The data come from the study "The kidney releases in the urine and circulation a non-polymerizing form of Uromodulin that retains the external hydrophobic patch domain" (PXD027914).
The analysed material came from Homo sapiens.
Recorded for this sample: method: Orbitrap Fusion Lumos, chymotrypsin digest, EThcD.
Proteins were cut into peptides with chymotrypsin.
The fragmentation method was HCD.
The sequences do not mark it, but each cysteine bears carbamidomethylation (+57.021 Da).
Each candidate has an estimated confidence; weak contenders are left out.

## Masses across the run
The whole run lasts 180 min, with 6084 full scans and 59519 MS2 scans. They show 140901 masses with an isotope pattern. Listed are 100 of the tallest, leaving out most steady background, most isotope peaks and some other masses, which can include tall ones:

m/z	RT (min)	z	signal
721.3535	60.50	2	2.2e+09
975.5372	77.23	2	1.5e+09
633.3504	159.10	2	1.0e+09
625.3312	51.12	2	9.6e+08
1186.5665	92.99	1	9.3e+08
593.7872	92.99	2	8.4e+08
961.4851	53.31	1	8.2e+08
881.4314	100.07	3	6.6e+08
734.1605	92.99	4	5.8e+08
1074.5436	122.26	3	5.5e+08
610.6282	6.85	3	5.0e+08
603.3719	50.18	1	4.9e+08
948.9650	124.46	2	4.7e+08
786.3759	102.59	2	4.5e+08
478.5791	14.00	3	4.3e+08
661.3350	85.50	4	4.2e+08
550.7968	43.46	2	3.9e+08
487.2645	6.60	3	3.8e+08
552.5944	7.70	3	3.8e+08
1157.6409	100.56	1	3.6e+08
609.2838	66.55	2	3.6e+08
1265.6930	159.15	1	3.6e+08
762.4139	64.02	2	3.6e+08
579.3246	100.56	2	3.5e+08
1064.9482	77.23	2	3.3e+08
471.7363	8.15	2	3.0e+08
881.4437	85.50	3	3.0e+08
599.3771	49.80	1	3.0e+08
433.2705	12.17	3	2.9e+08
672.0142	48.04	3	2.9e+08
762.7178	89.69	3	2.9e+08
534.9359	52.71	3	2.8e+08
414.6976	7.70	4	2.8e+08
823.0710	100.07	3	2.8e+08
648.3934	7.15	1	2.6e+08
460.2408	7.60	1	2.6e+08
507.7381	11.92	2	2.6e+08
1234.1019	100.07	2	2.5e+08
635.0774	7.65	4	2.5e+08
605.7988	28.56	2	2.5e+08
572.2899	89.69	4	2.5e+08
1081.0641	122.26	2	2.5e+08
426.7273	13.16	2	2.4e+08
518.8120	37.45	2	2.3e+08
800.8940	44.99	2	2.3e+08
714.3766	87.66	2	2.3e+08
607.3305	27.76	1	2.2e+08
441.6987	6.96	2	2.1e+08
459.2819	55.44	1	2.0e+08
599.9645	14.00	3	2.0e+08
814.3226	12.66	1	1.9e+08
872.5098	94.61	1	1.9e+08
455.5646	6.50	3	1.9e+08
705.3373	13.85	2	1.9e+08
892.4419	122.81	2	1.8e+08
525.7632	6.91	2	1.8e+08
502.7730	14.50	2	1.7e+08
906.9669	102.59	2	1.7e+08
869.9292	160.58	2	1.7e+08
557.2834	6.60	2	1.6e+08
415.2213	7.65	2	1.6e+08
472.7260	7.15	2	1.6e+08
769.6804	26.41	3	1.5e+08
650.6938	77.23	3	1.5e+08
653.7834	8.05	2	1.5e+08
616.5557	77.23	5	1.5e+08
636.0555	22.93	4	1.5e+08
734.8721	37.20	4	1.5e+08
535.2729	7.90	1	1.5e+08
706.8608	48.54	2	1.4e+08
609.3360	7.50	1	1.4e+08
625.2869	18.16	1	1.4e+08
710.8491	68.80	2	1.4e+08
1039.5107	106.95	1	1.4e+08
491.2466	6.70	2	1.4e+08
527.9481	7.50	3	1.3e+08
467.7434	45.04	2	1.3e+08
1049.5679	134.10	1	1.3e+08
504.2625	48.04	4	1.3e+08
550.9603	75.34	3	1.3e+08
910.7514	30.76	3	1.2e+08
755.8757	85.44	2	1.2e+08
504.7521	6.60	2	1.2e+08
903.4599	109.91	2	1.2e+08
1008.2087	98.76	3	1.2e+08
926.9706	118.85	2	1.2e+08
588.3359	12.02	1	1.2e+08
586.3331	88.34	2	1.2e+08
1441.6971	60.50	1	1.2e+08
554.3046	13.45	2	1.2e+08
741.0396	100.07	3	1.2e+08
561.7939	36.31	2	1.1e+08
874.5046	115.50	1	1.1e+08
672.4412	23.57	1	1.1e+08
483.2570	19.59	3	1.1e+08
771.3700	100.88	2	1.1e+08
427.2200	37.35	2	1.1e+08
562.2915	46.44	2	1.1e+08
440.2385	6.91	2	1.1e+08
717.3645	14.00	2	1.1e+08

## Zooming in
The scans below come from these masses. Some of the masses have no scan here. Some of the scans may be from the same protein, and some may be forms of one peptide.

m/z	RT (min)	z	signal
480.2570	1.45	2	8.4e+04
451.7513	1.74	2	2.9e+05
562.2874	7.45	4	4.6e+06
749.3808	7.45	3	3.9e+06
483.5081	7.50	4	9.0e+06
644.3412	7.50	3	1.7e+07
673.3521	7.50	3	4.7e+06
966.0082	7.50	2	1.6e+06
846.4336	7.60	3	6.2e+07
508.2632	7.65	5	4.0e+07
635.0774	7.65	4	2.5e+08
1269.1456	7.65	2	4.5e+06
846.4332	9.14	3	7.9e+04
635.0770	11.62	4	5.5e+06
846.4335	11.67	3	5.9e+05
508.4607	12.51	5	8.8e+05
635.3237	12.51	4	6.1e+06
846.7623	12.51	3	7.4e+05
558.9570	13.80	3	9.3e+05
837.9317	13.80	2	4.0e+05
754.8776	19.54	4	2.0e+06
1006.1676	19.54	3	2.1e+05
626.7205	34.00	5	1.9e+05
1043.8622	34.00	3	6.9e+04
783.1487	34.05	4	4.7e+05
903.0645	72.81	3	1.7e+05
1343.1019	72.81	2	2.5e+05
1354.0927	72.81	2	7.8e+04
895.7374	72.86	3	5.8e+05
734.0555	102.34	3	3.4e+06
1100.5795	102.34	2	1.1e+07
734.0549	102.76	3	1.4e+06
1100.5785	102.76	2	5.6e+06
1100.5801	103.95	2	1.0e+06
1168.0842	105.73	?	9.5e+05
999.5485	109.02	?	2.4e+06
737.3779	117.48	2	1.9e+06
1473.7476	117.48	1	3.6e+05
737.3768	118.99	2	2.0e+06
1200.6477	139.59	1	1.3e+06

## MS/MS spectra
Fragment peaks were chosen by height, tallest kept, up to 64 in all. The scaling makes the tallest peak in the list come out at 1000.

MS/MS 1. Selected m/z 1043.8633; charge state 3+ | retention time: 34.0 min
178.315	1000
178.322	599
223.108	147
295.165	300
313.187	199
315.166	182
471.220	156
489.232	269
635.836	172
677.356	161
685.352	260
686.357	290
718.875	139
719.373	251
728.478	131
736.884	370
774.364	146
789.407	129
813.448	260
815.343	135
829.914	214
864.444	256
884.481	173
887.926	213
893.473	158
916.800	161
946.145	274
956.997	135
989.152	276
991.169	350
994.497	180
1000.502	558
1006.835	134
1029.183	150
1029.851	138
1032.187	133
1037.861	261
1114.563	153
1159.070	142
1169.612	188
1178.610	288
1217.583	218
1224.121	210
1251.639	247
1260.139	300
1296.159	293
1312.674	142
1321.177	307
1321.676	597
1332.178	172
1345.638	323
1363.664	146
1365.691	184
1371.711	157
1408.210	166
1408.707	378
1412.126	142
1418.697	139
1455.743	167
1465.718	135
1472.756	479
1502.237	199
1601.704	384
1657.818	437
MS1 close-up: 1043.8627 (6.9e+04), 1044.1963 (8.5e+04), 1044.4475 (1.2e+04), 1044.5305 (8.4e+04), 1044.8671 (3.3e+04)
Identified fragments: 295.165 (y2 +YL); 774.364 (y7); 1217.583 (y11); 1345.638 (y12 +Q); 1657.818 (y15 +PSK); 1159.070 (y22^2); 1321.177 (y25^2 +PVK); 1408.210 (y27^2 +SS); 1465.718 (y28^2 +D); 315.166 (b3 +KAD); 489.232 (b5 +SS); 685.352 (b7 +PV); 813.448 (b8 +K); 884.481 (b9 +A); 1169.612 (b12 +GVE); 635.836 (b13^2 +T); 1371.711 (b14 +T); 686.357 (b14^2); 1472.756 (b15 +T); 736.884 (b15^2); 956.997 (b19^2); 1114.563 (b22^2 +SNN); 1178.610 (b23^2 +K); 1260.139 (b24^2 +Y); 1312.674 (y25-NH3^2); 471.220 (b5-H2O); 677.356 (b14-H2O^2); 1455.743 (b15-NH3); 1251.639 (b24-NH3^2); 1365.691 (b27-H2O^2); 1037.861 (precursor-H2O^3); 313.187 (internal PSK); 1321.676 (y25^2 isotope); 1408.707 (y27^2 isotope)
Candidate: KADSSPVKAGVETTTPSKQSNNKYAASSYL 0.99

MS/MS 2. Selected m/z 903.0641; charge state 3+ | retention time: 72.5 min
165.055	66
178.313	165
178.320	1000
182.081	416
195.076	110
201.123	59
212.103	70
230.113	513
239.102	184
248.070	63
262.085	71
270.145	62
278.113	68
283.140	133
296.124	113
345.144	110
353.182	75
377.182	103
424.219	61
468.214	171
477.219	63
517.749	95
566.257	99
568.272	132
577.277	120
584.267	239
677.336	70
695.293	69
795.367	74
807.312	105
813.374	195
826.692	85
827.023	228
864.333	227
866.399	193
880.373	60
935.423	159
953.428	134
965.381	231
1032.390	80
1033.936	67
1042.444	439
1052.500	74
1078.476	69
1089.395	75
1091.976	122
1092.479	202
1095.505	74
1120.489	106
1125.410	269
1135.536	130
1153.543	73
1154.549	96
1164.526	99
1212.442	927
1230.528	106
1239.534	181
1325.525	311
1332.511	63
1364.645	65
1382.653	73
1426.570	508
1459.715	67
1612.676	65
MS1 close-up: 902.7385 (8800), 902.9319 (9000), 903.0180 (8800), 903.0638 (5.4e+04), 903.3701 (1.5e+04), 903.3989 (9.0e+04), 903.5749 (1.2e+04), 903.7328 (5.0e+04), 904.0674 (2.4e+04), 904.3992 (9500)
Identified fragments: 182.081 (y1 +Y); 239.102 (y2 +G); 296.124 (y3 +G); 807.312 (y8); 864.333 (y9 +G); 965.381 (y10 +T); 1125.410 (y11 +C); 1212.442 (y12 +S); 1325.525 (y13 +I); 1426.570 (y14 +T); 1612.676 (y16 +SV); 826.692 (y26^3); 230.113 (b2 +TQ); 424.219 (b4 +PP); 813.374 (b9); 1095.505 (b12 +PGQ); 1382.653 (b15 +SVT); 278.113 (y3-H2O); 377.182 (y4-H2O); 212.103 (b2-H2O); 795.367 (b9-H2O); 1078.476 (b12-NH3); 1164.526 (b13-H2O); 1364.645 (b15-H2O); 201.123 (internal VT); 248.070 (internal SC); 262.085 (internal CT); 283.140 (internal PGQ); 353.182 (internal PPSA); 827.023 (y26^3 isotope)
Candidate: TQPPSASGSPGQSVTISCTGTSSDVGGY plus a sodium ion in place of a proton (+21.982 Da), site not determined 0.90

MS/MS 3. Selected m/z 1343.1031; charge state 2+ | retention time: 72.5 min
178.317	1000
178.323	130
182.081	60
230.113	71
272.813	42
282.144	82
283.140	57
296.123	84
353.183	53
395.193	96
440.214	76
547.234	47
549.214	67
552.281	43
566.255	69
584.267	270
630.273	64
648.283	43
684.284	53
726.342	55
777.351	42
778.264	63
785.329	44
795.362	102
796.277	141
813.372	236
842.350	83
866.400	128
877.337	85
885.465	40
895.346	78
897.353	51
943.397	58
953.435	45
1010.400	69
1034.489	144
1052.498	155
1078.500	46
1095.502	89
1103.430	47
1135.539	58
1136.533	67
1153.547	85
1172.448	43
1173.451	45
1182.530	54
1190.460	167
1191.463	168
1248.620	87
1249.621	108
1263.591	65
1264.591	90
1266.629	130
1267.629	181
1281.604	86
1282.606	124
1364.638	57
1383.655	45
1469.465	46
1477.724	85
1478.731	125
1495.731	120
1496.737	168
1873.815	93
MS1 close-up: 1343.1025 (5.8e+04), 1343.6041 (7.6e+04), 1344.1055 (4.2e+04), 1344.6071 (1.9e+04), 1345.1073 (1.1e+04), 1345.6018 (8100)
Against scan 2, this peptide measures about 21.98 Da lighter. The peaks in common include that scan's b2, b9, b12, y1 and y3. Shifted by that mass: scan 2's y8 to 785.329, y9 to 842.350, y10 to 943.397, y11 to 1103.430, y12 to 1190.460.
Identified fragments: 182.081 (y1 +Y); 296.123 (y3 +GG); 395.193 (y4 +V); 684.284 (y7 +SSD); 785.329 (y8 +T); 842.350 (y9 +G); 943.397 (y10 +T); 1103.430 (y11 +C); 1190.460 (y12 +S); 230.113 (b2 +TQ); 726.342 (b8); 813.372 (b9 +S); 1095.502 (b12 +PGQ); 1182.530 (b13 +S); 1281.604 (b14 +V); 1495.731 (b16 +TI); 1172.448 (y12-H2O); 795.362 (b9-H2O); 1263.591 (b14-H2O); 1364.638 (b15-H2O); 1477.724 (b16-H2O); 282.144 (internal PPS); 283.140 (internal PGQ); 353.183 (internal PPSA); 440.214 (internal PPSAS); 1173.451 (y12-H2O isotope); 1191.463 (y12 isotope); 1264.591 (b14-H2O isotope); 1282.606 (b14 isotope); 1478.731 (b16-H2O isotope); 1496.737 (b16 isotope)
Candidate: TQPPSASGSPGQSVTISCTGTSSDVGGY 0.99

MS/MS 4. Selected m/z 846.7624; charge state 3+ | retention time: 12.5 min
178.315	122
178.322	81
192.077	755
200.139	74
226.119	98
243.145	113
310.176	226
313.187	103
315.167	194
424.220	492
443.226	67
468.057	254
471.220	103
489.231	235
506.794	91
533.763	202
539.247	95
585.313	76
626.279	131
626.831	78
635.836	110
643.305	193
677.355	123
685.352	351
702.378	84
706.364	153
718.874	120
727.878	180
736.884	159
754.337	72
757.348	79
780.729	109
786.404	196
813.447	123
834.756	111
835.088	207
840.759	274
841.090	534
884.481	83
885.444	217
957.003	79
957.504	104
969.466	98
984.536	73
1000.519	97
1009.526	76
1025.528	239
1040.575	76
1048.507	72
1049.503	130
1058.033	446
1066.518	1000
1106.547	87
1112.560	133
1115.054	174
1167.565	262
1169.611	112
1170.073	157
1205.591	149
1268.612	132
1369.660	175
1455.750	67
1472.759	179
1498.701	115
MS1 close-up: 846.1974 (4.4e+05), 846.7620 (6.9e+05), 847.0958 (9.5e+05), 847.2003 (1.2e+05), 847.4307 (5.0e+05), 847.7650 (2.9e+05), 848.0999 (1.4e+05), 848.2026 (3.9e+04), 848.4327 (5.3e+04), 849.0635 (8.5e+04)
Against scan 1, this peptide measures about 591.30 Da lighter. The peaks in common include scan 1's b7, b8, b9, b12, b13^2, b15, b15^2 and b19^2. Moved by the same mass, divided by the ion's charge: scan 1's y11 to 626.279 (y5 here), y12 to 754.337 (y6 here), y15 to 1066.518 (y9 here), y25^2 to 1025.528 (y19^2 here), y27^2 to 1112.560 (y21^2 here).
Identified fragments: 310.176 (y2 +KY); 424.220 (y3 +N); 539.247 (y4 +N(deam)); 626.279 (y5 +S); 754.337 (y6 +Q); 969.466 (y8 +SK); 1066.518 (y9 +P); 533.763 (y9^2); 1167.565 (y10 +T); 1268.612 (y11 +T); 1369.660 (y12 +T); 1498.701 (y13 +E); 1025.528 (y19^2); 1112.560 (y21^2 +SS); 1170.073 (y22^2 +D); 1205.591 (y23^2 +A); 200.139 (b2 +KA); 315.167 (b3 +D); 489.231 (b5 +SS); 685.352 (b7 +PV); 813.447 (b8 +K); 884.481 (b9 +A); 1040.575 (b11 +GV); 1169.611 (b12 +E); 585.313 (b12^2); 635.836 (b13^2 +T); 1472.759 (b15 +TT); 736.884 (b15^2); 957.003 (b19^2); 1000.519 (b20^2 +S); 1058.033 (b21^2 +N(deam)); 1115.054 (b22^2 +N); 1048.507 (y9-H2O); 471.220 (b5-H2O); 626.831 (b13-H2O^2); 677.355 (b14-H2O^2); 727.878 (b15-H2O^2); 1106.547 (b22-NH3^2); 840.759 (precursor-H2O^3); 841.090 (precursor-NH3^3); 243.145 (internal NK); 313.187 (internal PSK); 643.305 (internal PSKQSN(deam)); 957.504 (b19^2 isotope)
Candidate: KADSSPVKAGVETTTPSKQSN(deam)NKY 0.95

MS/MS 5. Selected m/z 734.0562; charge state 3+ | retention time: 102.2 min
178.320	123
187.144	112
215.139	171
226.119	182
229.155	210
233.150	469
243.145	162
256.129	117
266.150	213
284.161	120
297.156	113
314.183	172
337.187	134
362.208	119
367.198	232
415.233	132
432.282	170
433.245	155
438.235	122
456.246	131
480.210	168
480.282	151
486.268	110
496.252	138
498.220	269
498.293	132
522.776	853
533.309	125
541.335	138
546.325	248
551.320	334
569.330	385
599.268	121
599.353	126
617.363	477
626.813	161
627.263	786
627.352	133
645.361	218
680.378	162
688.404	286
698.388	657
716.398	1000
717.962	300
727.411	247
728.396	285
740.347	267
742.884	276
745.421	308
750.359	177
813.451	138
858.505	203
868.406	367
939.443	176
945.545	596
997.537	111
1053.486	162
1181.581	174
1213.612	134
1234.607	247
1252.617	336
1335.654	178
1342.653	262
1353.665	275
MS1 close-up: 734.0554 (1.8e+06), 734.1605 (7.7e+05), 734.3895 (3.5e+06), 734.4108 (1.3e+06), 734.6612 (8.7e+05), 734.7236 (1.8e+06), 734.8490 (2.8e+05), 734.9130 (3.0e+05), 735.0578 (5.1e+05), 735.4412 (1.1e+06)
Identified fragments: 233.150 (y2 +TL); 432.282 (y4 +KA); 546.325 (y5 +N); 617.363 (y6 +A); 745.421 (y7 +Q); 858.505 (y8 +L); 742.884 (y14^2); 256.129 (b3 +APS); 456.246 (b5 +VT); 569.330 (b6 +L); 716.398 (b7 +F); 813.451 (b8 +P); 997.537 (b10 +PS); 1213.612 (b12 +SE); 1342.653 (b13 +E); 215.139 (y2-H2O); 599.353 (y6-H2O); 727.411 (y7-H2O); 728.396 (y7-NH3); 337.187 (b4-H2O); 438.235 (b5-H2O); 551.320 (b6-H2O); 698.388 (b7-H2O); 541.335 (a6); 688.404 (a7); 243.145 (internal NK); 266.150 (internal PSV-H2O); 284.161 (internal PSV); 314.183 (internal ANK); 362.208 (internal TLF); 415.233 (internal NKAT); 498.220 (internal PPSSE); 498.293 (internal PSVTL); 627.263 (internal PPSSEE); 645.361 (internal PSVTLF)
Candidate: APSVTLFPPSSEELQANKATL 0.98

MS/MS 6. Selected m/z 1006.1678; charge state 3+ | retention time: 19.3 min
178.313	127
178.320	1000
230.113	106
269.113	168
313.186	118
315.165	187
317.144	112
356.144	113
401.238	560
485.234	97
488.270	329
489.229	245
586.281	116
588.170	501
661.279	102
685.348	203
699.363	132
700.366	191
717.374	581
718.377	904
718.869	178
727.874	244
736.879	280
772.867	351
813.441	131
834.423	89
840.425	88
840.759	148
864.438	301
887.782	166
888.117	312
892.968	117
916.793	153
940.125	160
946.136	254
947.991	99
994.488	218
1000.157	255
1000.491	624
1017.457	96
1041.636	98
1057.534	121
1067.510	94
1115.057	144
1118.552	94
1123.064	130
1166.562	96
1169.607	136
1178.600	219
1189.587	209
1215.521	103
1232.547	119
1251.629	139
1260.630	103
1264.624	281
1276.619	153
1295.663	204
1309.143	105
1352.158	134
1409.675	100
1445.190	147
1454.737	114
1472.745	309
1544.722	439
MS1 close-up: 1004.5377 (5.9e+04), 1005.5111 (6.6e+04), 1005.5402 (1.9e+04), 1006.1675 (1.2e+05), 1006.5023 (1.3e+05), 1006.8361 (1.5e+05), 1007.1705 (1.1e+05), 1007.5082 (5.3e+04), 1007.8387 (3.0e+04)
Compared with scan 1, this peptide measures about 113.09 Da lighter. The peaks in common include scan 1's b3, b5, b7, b8, b12, b15, b15^2 and b23^2. Shifted by that mass, divided by the ion's charge: that scan's y7 to 661.279 (y6 here), y12 to 1232.547 (y11 here), y15 to 1544.722 (y14 here), y25^2 to 1264.624 (y24^2 here).
Identified fragments: 269.113 (y2 +SY); 356.144 (y3 +S); 661.279 (y6 +YAA); 1017.457 (y9 +NNK); 1232.547 (y11 +QS); 1544.722 (y14 +PSK); 772.867 (y14^2); 1166.562 (y22^2); 1264.624 (y24^2 +PV); 315.165 (b3 +KAD); 489.229 (b5 +SS); 586.281 (b6 +P); 685.348 (b7 +V); 813.441 (b8 +K); 1169.607 (b12); 1472.745 (b15 +TTT); 736.879 (b15^2); 892.968 (b18^2 +PSK); 1057.534 (b21^2 +QSN); 1178.600 (b23^2 +NK); 1295.663 (b25^2 +YA); 1215.521 (y11-NH3); 1454.737 (b15-H2O); 727.874 (b15-H2O^2); 947.991 (b19-H2O^2); 1251.629 (b24-NH3^2); 1409.675 (b28-NH3^2); 1000.157 (precursor-H2O^3); 1000.491 (precursor-NH3^3); 230.113 (internal AAS); 313.186 (internal PSK); 317.144 (internal AASS)
Candidate: KADSSPVKAGVETTTPSKQSNNKYAASSY 0.99

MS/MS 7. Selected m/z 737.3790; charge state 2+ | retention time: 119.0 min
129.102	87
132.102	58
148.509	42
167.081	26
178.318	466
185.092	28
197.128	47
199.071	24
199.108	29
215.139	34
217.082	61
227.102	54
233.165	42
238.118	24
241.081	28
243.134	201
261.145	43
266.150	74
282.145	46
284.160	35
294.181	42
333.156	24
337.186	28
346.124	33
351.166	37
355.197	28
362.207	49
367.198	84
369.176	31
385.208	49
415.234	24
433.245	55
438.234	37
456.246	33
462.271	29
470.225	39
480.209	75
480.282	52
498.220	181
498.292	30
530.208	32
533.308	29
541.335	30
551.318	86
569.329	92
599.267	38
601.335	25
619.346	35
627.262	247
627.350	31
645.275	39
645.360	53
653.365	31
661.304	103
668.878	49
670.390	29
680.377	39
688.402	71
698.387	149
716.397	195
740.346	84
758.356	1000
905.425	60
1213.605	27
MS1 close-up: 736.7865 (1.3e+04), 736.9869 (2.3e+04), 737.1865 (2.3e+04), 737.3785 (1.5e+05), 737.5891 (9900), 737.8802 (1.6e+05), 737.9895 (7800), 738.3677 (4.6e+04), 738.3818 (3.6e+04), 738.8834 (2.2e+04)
Compared with scan 5, the neutral mass is about 726.40 Da lighter. The peaks in common include scan 5's b5, b6, b7 and b12. Shifted by that mass: that scan's y8 to 132.102 (y1 here).
Identified fragments: 132.102 (y1 +L); 261.145 (y2 +E); 661.304 (y6); 758.356 (y7 +P); 905.425 (y8 +F); 355.197 (b4); 456.246 (b5 +T); 569.329 (b6 +L); 716.397 (b7 +F); 1213.605 (b12); 243.134 (y2-H2O); 740.346 (y7-H2O); 238.118 (b3-H2O); 337.186 (b4-H2O); 438.234 (b5-H2O); 551.318 (b6-H2O); 698.387 (b7-H2O); 541.335 (a6); 688.402 (a7); 167.081 (internal PS-H2O); 185.092 (internal PS); 197.128 (internal TL-H2O); 199.071 (internal SE-H2O); 215.139 (internal TL); 217.082 (internal SE); 266.150 (internal PSV-H2O); 282.145 (internal PPS); 284.160 (internal PSV); 346.124 (internal SEE); 362.207 (internal TLF); 369.176 (internal PPSS); 385.208 (internal PSVT); 498.220 (internal PPSSE); 498.292 (internal PSVTL); 530.208 (internal PSSEE); 627.262 (internal PPSSEE); 645.360 (internal PSVTLF)
Candidate: APSVTLFPPSSEEL 0.99

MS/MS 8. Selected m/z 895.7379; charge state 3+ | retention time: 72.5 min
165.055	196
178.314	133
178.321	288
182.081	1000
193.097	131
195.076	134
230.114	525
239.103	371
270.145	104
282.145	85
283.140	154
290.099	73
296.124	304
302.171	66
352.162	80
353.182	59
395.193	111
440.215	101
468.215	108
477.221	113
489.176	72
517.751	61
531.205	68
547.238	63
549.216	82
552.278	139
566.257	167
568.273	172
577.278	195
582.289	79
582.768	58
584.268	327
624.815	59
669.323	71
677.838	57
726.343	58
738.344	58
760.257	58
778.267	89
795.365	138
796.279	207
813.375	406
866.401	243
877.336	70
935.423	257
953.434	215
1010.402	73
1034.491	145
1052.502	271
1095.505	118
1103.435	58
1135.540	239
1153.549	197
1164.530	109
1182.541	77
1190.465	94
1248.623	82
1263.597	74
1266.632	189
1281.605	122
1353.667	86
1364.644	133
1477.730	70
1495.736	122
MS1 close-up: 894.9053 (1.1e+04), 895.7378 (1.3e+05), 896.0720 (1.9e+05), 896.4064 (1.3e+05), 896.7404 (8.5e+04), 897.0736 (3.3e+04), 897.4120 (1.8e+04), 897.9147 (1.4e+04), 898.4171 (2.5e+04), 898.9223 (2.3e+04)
The same neutral mass as scan 3, in a different charge state and at about the same time. Shared peaks include that scan's b13, b14, b16, y1, y3, y4, y11 and y12.
Identified fragments: 182.081 (y1 +Y); 239.103 (y2 +G); 296.124 (y3 +G); 395.193 (y4 +V); 1103.435 (y11); 1190.465 (y12 +S); 230.114 (b2 +TQ); 582.289 (b6); 669.323 (b7 +S); 726.343 (b8 +G); 813.375 (b9 +S); 1095.505 (b12 +PGQ); 1182.541 (b13 +S); 1281.605 (b14 +V); 1495.736 (b16 +TI); 795.365 (b9-H2O); 1164.530 (b13-H2O); 1263.597 (b14-H2O); 1364.644 (b15-H2O); 1477.730 (b16-H2O); 282.145 (internal PPS); 283.140 (internal PGQ); 290.099 (internal SSD); 302.171 (internal TIS); 353.182 (internal PPSA); 440.215 (internal PPSAS)
Candidate: TQPPSASGSPGQSVTISCTGTSSDVGGY 0.99

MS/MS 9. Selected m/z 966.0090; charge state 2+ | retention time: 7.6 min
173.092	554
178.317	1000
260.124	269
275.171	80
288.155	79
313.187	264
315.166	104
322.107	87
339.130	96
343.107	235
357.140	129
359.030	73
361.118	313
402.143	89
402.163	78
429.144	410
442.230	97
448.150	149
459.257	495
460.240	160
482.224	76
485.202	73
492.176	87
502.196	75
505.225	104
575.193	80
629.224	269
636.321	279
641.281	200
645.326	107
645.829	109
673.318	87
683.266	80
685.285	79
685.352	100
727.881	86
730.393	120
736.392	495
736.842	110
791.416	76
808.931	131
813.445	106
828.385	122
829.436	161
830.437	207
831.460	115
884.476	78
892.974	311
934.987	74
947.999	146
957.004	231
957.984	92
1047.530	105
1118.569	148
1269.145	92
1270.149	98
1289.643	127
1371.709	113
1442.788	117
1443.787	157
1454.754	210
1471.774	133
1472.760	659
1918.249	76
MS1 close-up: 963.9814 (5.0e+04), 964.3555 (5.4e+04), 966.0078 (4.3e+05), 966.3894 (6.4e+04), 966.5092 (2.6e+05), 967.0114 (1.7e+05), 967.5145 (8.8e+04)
Compared with scan 6, this peptide measures about 1085.48 Da lighter. Shared peaks include scan 6's b3, b7, b8, b15 and b18^2.
Identified fragments: 275.171 (y2 +KQ); 459.257 (y4 +PS); 1047.530 (y10); 1118.569 (y11 +A); 1442.788 (y14 +PVK); 808.931 (y16^2 +SS); 315.166 (b3 +KAD); 685.352 (b7); 813.445 (b8 +K); 884.476 (b9 +A); 1371.709 (b14); 1472.760 (b15 +T); 892.974 (b18^2 +PSK); 442.230 (y4-NH3); 1454.754 (b15-H2O); 727.881 (b15-H2O^2); 957.004 (precursor-H2O^2); 313.187 (internal PSK); 1443.787 (y14 isotope)
Candidate: KADSSPVKAGVETTTPSKQ 0.99

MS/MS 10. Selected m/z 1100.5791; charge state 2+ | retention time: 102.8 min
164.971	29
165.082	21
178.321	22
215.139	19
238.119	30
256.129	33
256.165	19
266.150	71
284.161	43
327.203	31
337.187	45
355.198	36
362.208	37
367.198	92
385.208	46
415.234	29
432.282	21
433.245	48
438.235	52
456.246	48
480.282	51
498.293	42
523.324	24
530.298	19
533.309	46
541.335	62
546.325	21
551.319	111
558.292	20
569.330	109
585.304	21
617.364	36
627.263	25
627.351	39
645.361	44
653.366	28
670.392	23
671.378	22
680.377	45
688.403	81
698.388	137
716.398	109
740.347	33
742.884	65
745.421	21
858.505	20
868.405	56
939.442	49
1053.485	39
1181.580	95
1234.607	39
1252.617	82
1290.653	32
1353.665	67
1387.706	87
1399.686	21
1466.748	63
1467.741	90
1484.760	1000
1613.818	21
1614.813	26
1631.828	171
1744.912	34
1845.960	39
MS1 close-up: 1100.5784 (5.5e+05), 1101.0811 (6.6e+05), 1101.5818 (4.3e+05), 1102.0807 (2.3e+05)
The same neutral mass as scan 5, at another charge. The peaks in common include scan 5's b6, b7, y4, y5, y6, y7, y8 and y14^2.
Identified fragments: 432.282 (y4); 546.325 (y5 +N); 617.364 (y6 +A); 745.421 (y7 +Q); 858.505 (y8 +L); 1290.653 (y12); 1387.706 (y13 +P); 1484.760 (y14 +P); 742.884 (y14^2); 1631.828 (y15 +F); 1744.912 (y16 +L); 1845.960 (y17 +T); 256.129 (b3 +APS); 355.198 (b4 +V); 456.246 (b5 +T); 569.330 (b6 +L); 716.398 (b7 +F); 215.139 (y2-H2O); 1466.748 (y14-H2O); 1467.741 (y14-NH3); 1613.818 (y15-H2O); 1614.813 (y15-NH3); 238.119 (b3-H2O); 337.187 (b4-H2O); 438.235 (b5-H2O); 551.319 (b6-H2O); 698.388 (b7-H2O); 327.203 (a4); 541.335 (a6); 688.403 (a7); 266.150 (internal PSV-H2O); 284.161 (internal PSV); 362.208 (internal TLF); 385.208 (internal PSVT); 498.293 (internal PSVTL); 627.263 (internal PPSSEE); 645.361 (internal PSVTLF)
Candidate: APSVTLFPPSSEELQANKATL 0.99

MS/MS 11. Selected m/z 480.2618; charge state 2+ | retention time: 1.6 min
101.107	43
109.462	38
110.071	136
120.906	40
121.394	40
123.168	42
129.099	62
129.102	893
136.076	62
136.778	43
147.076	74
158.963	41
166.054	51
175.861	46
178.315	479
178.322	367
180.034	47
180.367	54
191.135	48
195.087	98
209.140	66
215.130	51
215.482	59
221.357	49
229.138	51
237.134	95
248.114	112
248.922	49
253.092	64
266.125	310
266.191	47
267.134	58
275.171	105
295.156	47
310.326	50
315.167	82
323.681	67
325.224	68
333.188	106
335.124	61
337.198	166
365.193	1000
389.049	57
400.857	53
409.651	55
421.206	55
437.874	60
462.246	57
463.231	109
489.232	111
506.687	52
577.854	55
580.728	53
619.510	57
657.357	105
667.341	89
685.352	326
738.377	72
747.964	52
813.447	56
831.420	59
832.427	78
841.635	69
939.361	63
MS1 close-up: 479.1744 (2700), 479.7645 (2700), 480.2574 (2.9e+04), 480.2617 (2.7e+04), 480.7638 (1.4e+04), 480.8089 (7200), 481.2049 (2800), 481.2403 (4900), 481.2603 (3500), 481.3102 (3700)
Compared with scan 9, the neutral mass is about 971.49 Da lighter. The peaks in common include that scan's b3, b7 and b8. Moved by the same mass: that scan's y11 to 147.076 (y2 here).
Identified fragments: 147.076 (y2 +AG); 275.171 (y3 +K); 831.420 (y9); 315.167 (b3 +KAD); 489.232 (b5 +SS); 685.352 (b7 +PV); 813.447 (b8 +K); 667.341 (b7-H2O); 101.107 (a1); 657.357 (a7)
Candidate: KADSSPVKAG 0.90

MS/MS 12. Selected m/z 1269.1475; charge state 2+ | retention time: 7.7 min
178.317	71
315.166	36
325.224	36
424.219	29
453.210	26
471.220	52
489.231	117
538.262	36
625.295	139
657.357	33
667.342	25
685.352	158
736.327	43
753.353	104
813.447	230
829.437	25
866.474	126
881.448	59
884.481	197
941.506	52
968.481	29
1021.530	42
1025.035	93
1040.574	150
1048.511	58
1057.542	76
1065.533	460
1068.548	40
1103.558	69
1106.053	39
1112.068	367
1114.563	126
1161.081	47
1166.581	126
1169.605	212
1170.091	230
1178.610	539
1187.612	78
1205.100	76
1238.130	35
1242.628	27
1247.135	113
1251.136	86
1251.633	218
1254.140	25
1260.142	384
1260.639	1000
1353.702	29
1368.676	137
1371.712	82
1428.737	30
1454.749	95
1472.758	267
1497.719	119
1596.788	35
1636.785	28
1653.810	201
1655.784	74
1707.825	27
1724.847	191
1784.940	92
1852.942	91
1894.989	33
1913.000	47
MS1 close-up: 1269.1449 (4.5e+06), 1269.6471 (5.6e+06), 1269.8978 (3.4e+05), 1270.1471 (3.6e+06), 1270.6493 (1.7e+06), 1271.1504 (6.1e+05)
Relative to scan 4, the neutral mass is about 0.98 Da lighter. The peaks in common include that scan's b3, b5, b7, b8, b9, b11, b15 and y3. Shifted by that mass, divided by the ion's charge: scan 4's b21^2 to 1057.542, b22^2 to 1114.563, y4 to 538.262, y5 to 625.295, y6 to 753.353.
Identified fragments: 424.219 (y3 +NKY); 538.262 (y4 +N); 625.295 (y5 +S); 753.353 (y6 +Q); 881.448 (y7 +K); 968.481 (y8 +S); 1065.533 (y9 +P); 1166.581 (y10 +T); 1368.676 (y12 +TT); 1497.719 (y13 +E); 1596.788 (y14 +V); 1653.810 (y15 +G); 1724.847 (y16 +A); 1852.942 (y17 +K); 1025.035 (y19^2 +PV); 1068.548 (y20^2 +S); 1112.068 (y21^2 +S); 1205.100 (y23^2 +AD); 315.166 (b3 +KAD); 489.231 (b5 +SS); 685.352 (b7 +PV); 813.447 (b8 +K); 884.481 (b9 +A); 941.506 (b10 +G); 1040.574 (b11 +V); 1371.712 (b14 +ETT); 1472.758 (b15 +T); 1784.940 (b18 +PSK); 1913.000 (b19 +Q); 1057.542 (b21^2 +SN); 1114.563 (b22^2 +N); 1178.610 (b23^2 +K); 736.327 (y6-NH3); 1048.511 (y9-NH3); 1636.785 (y15-NH3); 1707.825 (y16-NH3); 1103.558 (y21-NH3^2); 471.220 (b5-H2O); 667.342 (b7-H2O); 866.474 (b9-H2O); 1353.702 (b14-H2O); 1454.749 (b15-H2O); 1894.989 (b19-H2O); 1106.053 (b22-NH3^2); 1170.091 (b23-NH3^2); 657.357 (a7); 1260.142 (precursor-H2O^2); 1260.639 (precursor-NH3^2); 325.224 (internal PVK)
Candidate: KADSSPVKAGVETTTPSKQSNNKY 0.99

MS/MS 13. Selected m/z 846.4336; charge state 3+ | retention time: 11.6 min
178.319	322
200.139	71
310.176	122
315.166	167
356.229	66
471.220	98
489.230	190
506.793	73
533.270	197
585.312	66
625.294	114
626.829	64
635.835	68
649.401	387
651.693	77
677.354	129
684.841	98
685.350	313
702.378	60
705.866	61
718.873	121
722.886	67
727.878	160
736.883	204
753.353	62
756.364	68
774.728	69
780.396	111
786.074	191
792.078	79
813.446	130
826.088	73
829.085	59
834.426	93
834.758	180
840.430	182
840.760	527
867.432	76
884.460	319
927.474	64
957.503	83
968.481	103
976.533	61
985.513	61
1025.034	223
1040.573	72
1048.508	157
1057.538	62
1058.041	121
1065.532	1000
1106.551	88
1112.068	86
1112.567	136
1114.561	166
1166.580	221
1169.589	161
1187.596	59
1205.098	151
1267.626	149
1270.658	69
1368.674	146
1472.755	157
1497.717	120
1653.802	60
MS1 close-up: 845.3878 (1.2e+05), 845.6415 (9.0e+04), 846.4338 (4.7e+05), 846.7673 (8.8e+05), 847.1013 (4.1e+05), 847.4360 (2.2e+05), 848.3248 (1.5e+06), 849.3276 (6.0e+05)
Same neutral mass as scan 12, in a different charge state, but 4 min later. The peaks in common include that scan's y9, y10, y12, y13, y15, y19^2, y21^2 and y23^2.
Identified fragments: 310.176 (y2 +KY); 625.294 (y5 +SNN); 753.353 (y6 +Q); 968.481 (y8 +SK); 1065.532 (y9 +P); 533.270 (y9^2); 1166.580 (y10 +T); 1267.626 (y11 +T); 1368.674 (y12 +T); 684.841 (y12^2); 1497.717 (y13 +E); 1653.802 (y15 +GV); 1025.034 (y19^2); 1112.068 (y21^2 +SS); 1169.589 (y22^2 +D); 1205.098 (y23^2 +A); 200.139 (b2 +KA); 315.166 (b3 +D); 489.230 (b5 +SS); 685.350 (b7 +PV); 813.446 (b8 +K); 1040.573 (b11 +AGV); 585.312 (b12^2 +E); 1270.658 (b13 +T); 635.835 (b13^2); 1472.755 (b15 +TT); 736.883 (b15^2); 1057.538 (b21^2); 1114.561 (b22^2 +N); 1048.508 (y9-NH3); 471.220 (b5-H2O); 626.829 (b13-H2O^2); 677.354 (b14-H2O^2); 727.878 (b15-H2O^2); 884.460 (b18-NH3^2); 840.430 (precursor-H2O^3); 840.760 (precursor-NH3^3); 356.229 (internal VKAG); 1058.041 (b21^2 isotope); 1112.567 (y21^2 isotope)
Candidate: KADSSPVKAGVETTTPSKQSNNKY 0.99

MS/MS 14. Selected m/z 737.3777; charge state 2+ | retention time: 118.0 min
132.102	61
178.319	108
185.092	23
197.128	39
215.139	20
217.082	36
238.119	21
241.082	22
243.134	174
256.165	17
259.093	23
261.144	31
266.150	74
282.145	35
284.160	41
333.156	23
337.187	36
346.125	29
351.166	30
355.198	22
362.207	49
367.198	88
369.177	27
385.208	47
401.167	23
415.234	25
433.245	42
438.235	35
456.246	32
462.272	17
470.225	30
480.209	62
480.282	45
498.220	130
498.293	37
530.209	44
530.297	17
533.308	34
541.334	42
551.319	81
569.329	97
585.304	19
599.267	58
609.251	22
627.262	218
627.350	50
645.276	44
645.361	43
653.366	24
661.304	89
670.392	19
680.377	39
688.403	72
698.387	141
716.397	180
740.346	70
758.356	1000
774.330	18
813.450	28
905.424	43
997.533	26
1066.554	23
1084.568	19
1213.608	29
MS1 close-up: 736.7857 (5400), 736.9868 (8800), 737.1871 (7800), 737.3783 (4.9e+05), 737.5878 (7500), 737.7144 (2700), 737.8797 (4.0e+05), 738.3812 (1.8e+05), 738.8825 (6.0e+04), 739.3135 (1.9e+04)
Same precursor as scan 7. The peaks in common include that scan's b6, b7, b12, y1, y2, y6, y7 and y8.
Identified fragments: 132.102 (y1 +L); 261.144 (y2 +E); 661.304 (y6); 758.356 (y7 +P); 905.424 (y8 +F); 355.198 (b4); 456.246 (b5 +T); 569.329 (b6 +L); 716.397 (b7 +F); 813.450 (b8 +P); 997.533 (b10 +PS); 1084.568 (b11 +S); 1213.608 (b12 +E); 243.134 (y2-H2O); 740.346 (y7-H2O); 238.119 (b3-H2O); 337.187 (b4-H2O); 438.235 (b5-H2O); 551.319 (b6-H2O); 698.387 (b7-H2O); 1066.554 (b11-H2O); 541.334 (a6); 688.403 (a7); 185.092 (internal PS); 197.128 (internal TL-H2O); 215.139 (internal TL); 217.082 (internal SE); 241.082 (internal EE-H2O); 259.093 (internal EE); 266.150 (internal PSV-H2O); 282.145 (internal PPS); 284.160 (internal PSV); 346.125 (internal SEE); 362.207 (internal TLF); 369.177 (internal PPSS); 385.208 (internal PSVT); 401.167 (internal PSSE); 498.220 (internal PPSSE); 498.293 (internal PSVTL); 530.209 (internal PSSEE); 627.262 (internal PPSSEE); 645.361 (internal PSVTLF)
Candidate: APSVTLFPPSSEEL 0.99

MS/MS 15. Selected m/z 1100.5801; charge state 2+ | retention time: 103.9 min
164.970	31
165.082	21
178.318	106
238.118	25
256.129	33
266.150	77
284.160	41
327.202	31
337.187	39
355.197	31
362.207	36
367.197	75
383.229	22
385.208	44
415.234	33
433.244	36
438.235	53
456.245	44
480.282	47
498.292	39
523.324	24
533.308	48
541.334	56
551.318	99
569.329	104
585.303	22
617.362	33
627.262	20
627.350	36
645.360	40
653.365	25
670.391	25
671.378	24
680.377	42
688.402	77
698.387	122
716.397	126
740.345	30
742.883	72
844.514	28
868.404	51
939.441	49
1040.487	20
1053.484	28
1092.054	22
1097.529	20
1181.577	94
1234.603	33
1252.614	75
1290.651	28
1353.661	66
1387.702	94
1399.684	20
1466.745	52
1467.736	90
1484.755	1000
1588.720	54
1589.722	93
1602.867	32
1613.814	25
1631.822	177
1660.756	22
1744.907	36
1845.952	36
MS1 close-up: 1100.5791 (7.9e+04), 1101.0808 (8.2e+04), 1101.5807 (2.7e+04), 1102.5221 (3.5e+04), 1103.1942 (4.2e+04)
Same neutral mass as scan 5, in a different charge state, but 2 min later. Shared peaks include scan 5's b3, b5, b6, b7, y6 and y14^2.
Identified fragments: 617.362 (y6); 1290.651 (y12); 1387.702 (y13 +P); 1484.755 (y14 +P); 742.883 (y14^2); 1631.822 (y15 +F); 1744.907 (y16 +L); 1845.952 (y17 +T); 256.129 (b3 +APS); 355.197 (b4 +V); 456.245 (b5 +T); 569.329 (b6 +L); 716.397 (b7 +F); 1466.745 (y14-H2O); 1467.736 (y14-NH3); 1613.814 (y15-H2O); 238.118 (b3-H2O); 337.187 (b4-H2O); 438.235 (b5-H2O); 551.318 (b6-H2O); 698.387 (b7-H2O); 327.202 (a4); 541.334 (a6); 688.402 (a7); 266.150 (internal PSV-H2O); 284.160 (internal PSV); 362.207 (internal TLF); 385.208 (internal PSVT); 498.292 (internal PSVTL); 627.262 (internal PPSSEE); 645.360 (internal PSVTLF)
Candidate: APSVTLFPPSSEELQANKATL 0.90

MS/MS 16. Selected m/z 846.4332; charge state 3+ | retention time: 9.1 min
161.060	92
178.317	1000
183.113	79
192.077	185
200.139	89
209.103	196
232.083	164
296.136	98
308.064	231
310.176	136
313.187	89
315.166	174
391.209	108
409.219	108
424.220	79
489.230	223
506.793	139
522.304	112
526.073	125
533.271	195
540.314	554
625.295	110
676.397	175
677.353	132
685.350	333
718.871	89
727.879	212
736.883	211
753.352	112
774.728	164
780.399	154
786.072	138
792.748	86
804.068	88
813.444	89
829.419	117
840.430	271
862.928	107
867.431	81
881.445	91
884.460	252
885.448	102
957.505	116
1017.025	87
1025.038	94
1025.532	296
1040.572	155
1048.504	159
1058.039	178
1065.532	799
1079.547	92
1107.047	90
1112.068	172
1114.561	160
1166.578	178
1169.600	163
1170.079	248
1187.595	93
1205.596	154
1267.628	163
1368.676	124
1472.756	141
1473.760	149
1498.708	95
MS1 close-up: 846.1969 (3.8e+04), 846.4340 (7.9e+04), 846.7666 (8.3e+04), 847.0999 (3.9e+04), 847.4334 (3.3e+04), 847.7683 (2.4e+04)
The same precursor as scan 13, but 2 min earlier. Recurring here: that scan's y6, y9, y9^2, y10, y11, y12, y19^2 and y21^2.
Identified fragments: 310.176 (y2 +KY); 424.220 (y3 +N); 625.295 (y5 +SN); 753.352 (y6 +Q); 881.445 (y7 +K); 1065.532 (y9 +PS); 533.271 (y9^2); 1166.578 (y10 +T); 1267.628 (y11 +T); 1368.676 (y12 +T); 862.928 (y16^2); 1025.038 (y19^2 +PVK); 1112.068 (y21^2 +SS); 200.139 (b2 +KA); 315.166 (b3 +D); 489.230 (b5 +SS); 685.350 (b7 +PV); 813.444 (b8 +K); 1040.572 (b11 +AGV); 1472.756 (b15); 736.883 (b15^2); 1114.561 (b22^2); 1048.504 (y9-NH3); 183.113 (b2-NH3); 677.353 (b14-H2O^2); 727.879 (b15-H2O^2); 884.460 (b18-NH3^2); 840.430 (precursor-H2O^3); 313.187 (internal PSK); 1473.760 (b15 isotope)
Candidate: KADSSPVKAGVETTTPSKQSNNKY 0.99

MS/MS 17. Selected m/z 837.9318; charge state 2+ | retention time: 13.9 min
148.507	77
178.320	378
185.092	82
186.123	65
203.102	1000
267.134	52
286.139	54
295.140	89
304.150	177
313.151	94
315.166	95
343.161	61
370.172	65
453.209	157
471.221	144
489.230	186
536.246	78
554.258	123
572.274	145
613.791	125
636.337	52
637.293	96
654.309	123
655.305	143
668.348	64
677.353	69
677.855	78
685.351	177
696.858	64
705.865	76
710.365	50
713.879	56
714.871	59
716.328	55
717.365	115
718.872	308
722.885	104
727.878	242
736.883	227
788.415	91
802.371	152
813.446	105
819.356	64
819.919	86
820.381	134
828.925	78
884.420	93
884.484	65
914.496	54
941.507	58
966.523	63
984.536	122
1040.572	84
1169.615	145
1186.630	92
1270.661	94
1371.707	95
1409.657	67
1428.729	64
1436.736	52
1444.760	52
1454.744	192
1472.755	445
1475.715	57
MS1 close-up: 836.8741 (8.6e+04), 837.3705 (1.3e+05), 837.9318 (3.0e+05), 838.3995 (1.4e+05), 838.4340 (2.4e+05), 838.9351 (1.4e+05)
Relative to scan 9, this peptide measures about 256.15 Da lighter. The peaks in common include that scan's b3, b7, b8, b9, b14 and b15. Shifted by that mass: that scan's y4 to 203.102 (y2 here), y14 to 1186.630 (y12 here).
Identified fragments: 203.102 (y2 +PS); 304.150 (y3 +T); 1186.630 (y12); 1475.715 (y15 +DSS); 315.166 (b3 +KAD); 489.230 (b5 +SS); 685.351 (b7 +PV); 813.446 (b8 +K); 884.484 (b9 +A); 941.507 (b10 +G); 1040.572 (b11 +V); 1169.615 (b12 +E); 1270.661 (b13 +T); 1371.707 (b14 +T); 1472.755 (b15 +T); 736.883 (b15^2); 185.092 (y2-H2O); 286.139 (y3-H2O); 471.221 (b5-H2O); 677.353 (b14-H2O^2); 1454.744 (b15-H2O); 727.878 (b15-H2O^2); 1444.760 (a15); 828.925 (precursor-H2O^2); 677.855 (b14-H2O^2 isotope)
Candidate: KADSSPVKAGVETTTPS 0.99

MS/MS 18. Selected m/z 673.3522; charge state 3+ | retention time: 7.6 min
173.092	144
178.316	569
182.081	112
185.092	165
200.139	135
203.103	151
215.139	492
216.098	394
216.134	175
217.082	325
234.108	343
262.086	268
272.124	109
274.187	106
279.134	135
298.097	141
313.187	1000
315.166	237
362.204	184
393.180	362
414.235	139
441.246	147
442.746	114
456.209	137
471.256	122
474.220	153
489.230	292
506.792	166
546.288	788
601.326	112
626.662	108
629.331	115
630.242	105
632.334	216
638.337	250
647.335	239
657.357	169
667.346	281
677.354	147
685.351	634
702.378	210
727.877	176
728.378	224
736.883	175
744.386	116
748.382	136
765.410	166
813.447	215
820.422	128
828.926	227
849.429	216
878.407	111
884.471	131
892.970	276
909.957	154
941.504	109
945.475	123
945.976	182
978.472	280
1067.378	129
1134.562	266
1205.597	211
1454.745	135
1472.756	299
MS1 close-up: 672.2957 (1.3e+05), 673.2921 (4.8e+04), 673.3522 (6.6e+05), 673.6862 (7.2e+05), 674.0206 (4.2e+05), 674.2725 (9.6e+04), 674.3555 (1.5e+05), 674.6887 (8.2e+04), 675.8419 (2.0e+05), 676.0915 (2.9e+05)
Against scan 9, the neutral mass is about 87.03 Da heavier. The two peak together, so the shorter may have broken off the longer in the ion source. Shared peaks include that scan's b3, b7, b8, b15 and b18^2. Shifted by that mass: that scan's y2 to 362.204 (y3 here), y4 to 546.288 (y5 here), y10 to 1134.562 (y11 here), y11 to 1205.597 (y12 here).
Identified fragments: 234.108 (y2 +QS); 362.204 (y3 +K); 546.288 (y5 +PS); 647.335 (y6 +T); 748.382 (y7 +T); 849.429 (y8 +T); 978.472 (y9 +E); 1134.562 (y11 +GV); 1205.597 (y12 +A); 667.346 (y13^2 +K); 765.410 (y15^2 +PV); 909.957 (y18^2 +DSS); 945.475 (y19^2 +A); 200.139 (b2 +KA); 315.166 (b3 +D); 489.230 (b5 +SS); 685.351 (b7 +PV); 813.447 (b8 +K); 442.746 (b9^2 +A); 941.504 (b10 +G); 471.256 (b10^2); 1472.756 (b15); 736.883 (b15^2); 828.926 (b17^2 +PS); 892.970 (b18^2 +K); 216.098 (y2-H2O); 217.082 (y2-NH3); 173.092 (y3-NH3^2); 629.331 (y6-H2O); 677.354 (b14-H2O^2); 1454.745 (b15-H2O); 727.877 (b15-H2O^2); 657.357 (a7); 185.092 (internal SP); 203.103 (internal TT); 216.134 (internal SK); 272.124 (internal SSP); 313.187 (internal PSK); 414.235 (internal TPSK); 441.246 (internal PSKQ); 728.378 (b15-H2O^2 isotope); 945.976 (y19^2 isotope)
Candidate: KADSSPVKAGVETTTPSKQS 0.99

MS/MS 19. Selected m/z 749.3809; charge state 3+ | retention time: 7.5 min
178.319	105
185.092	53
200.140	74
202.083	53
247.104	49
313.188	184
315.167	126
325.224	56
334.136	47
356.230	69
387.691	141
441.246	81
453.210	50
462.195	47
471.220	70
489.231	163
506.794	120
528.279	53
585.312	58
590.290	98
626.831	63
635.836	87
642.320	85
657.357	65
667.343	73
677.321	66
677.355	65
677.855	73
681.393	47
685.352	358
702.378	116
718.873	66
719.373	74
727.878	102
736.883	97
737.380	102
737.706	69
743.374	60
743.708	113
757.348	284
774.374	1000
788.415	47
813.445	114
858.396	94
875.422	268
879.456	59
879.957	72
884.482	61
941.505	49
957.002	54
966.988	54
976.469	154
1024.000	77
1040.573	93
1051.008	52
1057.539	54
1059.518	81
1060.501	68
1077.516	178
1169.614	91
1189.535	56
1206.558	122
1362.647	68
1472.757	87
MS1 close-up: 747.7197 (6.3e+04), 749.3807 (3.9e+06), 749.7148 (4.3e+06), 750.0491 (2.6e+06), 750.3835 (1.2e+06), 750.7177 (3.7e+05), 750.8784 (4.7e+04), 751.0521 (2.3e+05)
Relative to scan 18, the neutral mass is about 228.09 Da heavier. Recurring here: scan 18's b2, b3, b5, b7, b8, b10, b15 and b15^2. Shifted by that mass, divided by the ion's charge: that scan's b10^2 to 585.312 (b12^2 here), y2 to 462.195 (y4 here), y3 to 590.290 (y5 here), y5 to 774.374 (y7 here), y6 to 875.422 (y8 here).
Identified fragments: 247.104 (y2 +NN); 334.136 (y3 +S); 462.195 (y4 +Q); 590.290 (y5 +K); 677.321 (y6 +S); 774.374 (y7 +P); 387.691 (y7^2); 875.422 (y8 +T); 976.469 (y9 +T); 1077.516 (y10 +T); 1206.558 (y11 +E); 1362.647 (y13 +GV); 879.456 (y17^2); 1024.000 (y20^2 +DSS); 1059.518 (y21^2 +A); 200.140 (b2 +KA); 315.167 (b3 +D); 489.231 (b5 +SS); 685.352 (b7 +PV); 813.445 (b8 +K); 884.482 (b9 +A); 941.505 (b10 +G); 1040.573 (b11 +V); 1169.614 (b12 +E); 585.312 (b12^2); 635.836 (b13^2 +T); 1472.757 (b15 +TT); 736.883 (b15^2); 957.002 (b19^2); 1057.539 (b21^2 +SN); 757.348 (y7-NH3); 858.396 (y8-NH3); 1189.535 (y11-NH3); 1051.008 (y21-NH3^2); 471.220 (b5-H2O); 667.343 (b7-H2O); 626.831 (b13-H2O^2); 677.355 (b14-H2O^2); 727.878 (b15-H2O^2); 657.357 (a7); 743.374 (precursor-H2O^3); 743.708 (precursor-NH3^3); 185.092 (internal SP); 202.083 (internal SN); 313.188 (internal PSK); 325.224 (internal PVK); 356.230 (internal VKAG); 441.246 (internal PSKQ); 528.279 (internal PSKQS); 642.320 (internal PSKQSN); 677.855 (b14-H2O^2 isotope); 737.380 (b15^2 isotope); 879.957 (y17^2 isotope)
Candidate: KADSSPVKAGVETTTPSKQSNN 0.99

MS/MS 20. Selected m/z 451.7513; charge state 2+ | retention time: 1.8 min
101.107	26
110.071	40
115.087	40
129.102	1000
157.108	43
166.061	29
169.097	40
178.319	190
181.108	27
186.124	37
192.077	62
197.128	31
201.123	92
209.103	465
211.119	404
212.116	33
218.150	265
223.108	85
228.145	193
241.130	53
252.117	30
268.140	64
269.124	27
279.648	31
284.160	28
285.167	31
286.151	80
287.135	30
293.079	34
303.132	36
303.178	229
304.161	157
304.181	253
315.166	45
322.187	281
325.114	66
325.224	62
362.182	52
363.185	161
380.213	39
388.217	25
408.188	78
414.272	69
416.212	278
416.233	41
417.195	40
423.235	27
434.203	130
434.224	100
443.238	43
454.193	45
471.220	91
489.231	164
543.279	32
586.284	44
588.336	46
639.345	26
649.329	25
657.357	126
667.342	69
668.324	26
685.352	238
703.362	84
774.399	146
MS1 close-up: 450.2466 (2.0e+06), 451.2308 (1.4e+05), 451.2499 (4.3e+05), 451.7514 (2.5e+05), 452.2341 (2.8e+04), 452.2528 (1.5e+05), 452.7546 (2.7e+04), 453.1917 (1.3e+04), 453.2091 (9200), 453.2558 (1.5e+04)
Relative to scan 11, this peptide measures about 57.02 Da lighter. Shared peaks include scan 11's b3, b5 and b7. Shifted by that mass: scan 11's y3 to 218.150 (y2 here), y9 to 774.399 (y8 here).
Identified fragments: 218.150 (y2 +KA); 414.272 (y4 +PV); 588.336 (y6 +SS); 703.362 (y7 +D); 774.399 (y8 +A); 315.166 (b3 +KAD); 489.231 (b5 +SS); 586.284 (b6 +P); 685.352 (b7 +V); 201.123 (y2-NH3); 471.220 (b5-H2O); 667.342 (b7-H2O); 668.324 (b7-NH3); 101.107 (a1); 657.357 (a7); 443.238 (precursor-NH3^2); 284.160 (internal SPV); 325.224 (internal PVK)
Candidate: KADSSPVKA 0.99

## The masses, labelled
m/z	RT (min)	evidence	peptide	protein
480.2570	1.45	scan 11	KADSSPVKAG	IGLC2 (or a close relative)
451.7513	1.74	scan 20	KADSSPVKA	IGLC2 (or a close relative)
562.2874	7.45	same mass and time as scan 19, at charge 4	KADSSPVKAGVETTTPSKQSNN	IGLC2 (or a close relative)
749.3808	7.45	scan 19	KADSSPVKAGVETTTPSKQSNN	IGLC2 (or a close relative)
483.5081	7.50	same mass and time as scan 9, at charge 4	KADSSPVKAGVETTTPSKQ	IGLC2 (or a close relative)
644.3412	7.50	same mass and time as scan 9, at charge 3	KADSSPVKAGVETTTPSKQ	IGLC2 (or a close relative)
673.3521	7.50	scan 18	KADSSPVKAGVETTTPSKQS	IGLC2 (or a close relative)
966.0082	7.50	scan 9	KADSSPVKAGVETTTPSKQ	IGLC2 (or a close relative)
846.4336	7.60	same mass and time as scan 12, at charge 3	KADSSPVKAGVETTTPSKQSNNKY	IGLC2 (or a close relative)
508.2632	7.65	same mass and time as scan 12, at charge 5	KADSSPVKAGVETTTPSKQSNNKY	IGLC2 (or a close relative)
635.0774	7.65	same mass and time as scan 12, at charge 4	KADSSPVKAGVETTTPSKQSNNKY	IGLC2 (or a close relative)
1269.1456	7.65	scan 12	KADSSPVKAGVETTTPSKQSNNKY	IGLC2 (or a close relative)
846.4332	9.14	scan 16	KADSSPVKAGVETTTPSKQSNNKY	IGLC2 (or a close relative)
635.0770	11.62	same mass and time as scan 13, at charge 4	KADSSPVKAGVETTTPSKQSNNKY	IGLC2 (or a close relative)
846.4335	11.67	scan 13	KADSSPVKAGVETTTPSKQSNNKY	IGLC2 (or a close relative)
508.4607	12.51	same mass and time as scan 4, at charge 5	KADSSPVKAGVETTTPSKQSN(deam)NKY	IGLC2 (or a close relative)
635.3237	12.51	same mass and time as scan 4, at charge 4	KADSSPVKAGVETTTPSKQSN(deam)NKY	IGLC2 (or a close relative)
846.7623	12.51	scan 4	KADSSPVKAGVETTTPSKQSN(deam)NKY	IGLC2 (or a close relative)
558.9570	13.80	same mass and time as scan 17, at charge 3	KADSSPVKAGVETTTPS	IGLC2 (or a close relative)
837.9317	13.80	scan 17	KADSSPVKAGVETTTPS	IGLC2 (or a close relative)
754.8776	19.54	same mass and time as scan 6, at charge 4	KADSSPVKAGVETTTPSKQSNNKYAASSY	IGLC2 (or a close relative)
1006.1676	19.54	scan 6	KADSSPVKAGVETTTPSKQSNNKYAASSY	IGLC2 (or a close relative)
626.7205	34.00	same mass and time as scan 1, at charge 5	KADSSPVKAGVETTTPSKQSNNKYAASSYL	IGLC2 (or a close relative)
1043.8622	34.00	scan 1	KADSSPVKAGVETTTPSKQSNNKYAASSYL	IGLC2 (or a close relative)
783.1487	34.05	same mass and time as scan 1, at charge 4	KADSSPVKAGVETTTPSKQSNNKYAASSYL	IGLC2 (or a close relative)
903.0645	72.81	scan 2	TQPPSASGSPGQSVTISCTGTSSDVGGY, carrying a sodium ion in place of a proton (+21.982 Da) at an undetermined site	IGLV2-8
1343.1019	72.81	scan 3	TQPPSASGSPGQSVTISCTGTSSDVGGY	IGLV2-8
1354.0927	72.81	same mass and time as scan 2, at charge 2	TQPPSASGSPGQSVTISCTGTSSDVGGY + a sodium ion in place of a proton (+21.982 Da) (site open)	IGLV2-8
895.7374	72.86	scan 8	TQPPSASGSPGQSVTISCTGTSSDVGGY	IGLV2-8
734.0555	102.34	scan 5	APSVTLFPPSSEELQANKATL	IGLC2 (or a close relative)
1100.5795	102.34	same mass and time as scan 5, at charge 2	APSVTLFPPSSEELQANKATL	IGLC2 (or a close relative)
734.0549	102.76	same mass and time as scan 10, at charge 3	APSVTLFPPSSEELQANKATL	IGLC2 (or a close relative)
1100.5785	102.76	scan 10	APSVTLFPPSSEELQANKATL	IGLC2 (or a close relative)
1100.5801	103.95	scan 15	APSVTLFPPSSEELQANKATL	IGLC2 (or a close relative)
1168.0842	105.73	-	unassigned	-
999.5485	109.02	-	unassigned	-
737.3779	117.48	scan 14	APSVTLFPPSSEEL	IGLC2 (or a close relative)
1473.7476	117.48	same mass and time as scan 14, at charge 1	APSVTLFPPSSEEL	IGLC2 (or a close relative)
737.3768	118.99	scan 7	APSVTLFPPSSEEL	IGLC2 (or a close relative)
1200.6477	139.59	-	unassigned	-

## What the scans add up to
- Scans 1, 4, 5, 6, 7, 9, 10, 11, 12, 13, 14, 15, 16, 17, 18, 19 and 20: 11 peptides of Immunoglobulin lambda constant 2 (IGLC2, P0DOY2). These scans cover residues 6-26 and 43-72 of its 106 residues. Each could also come from a close relative.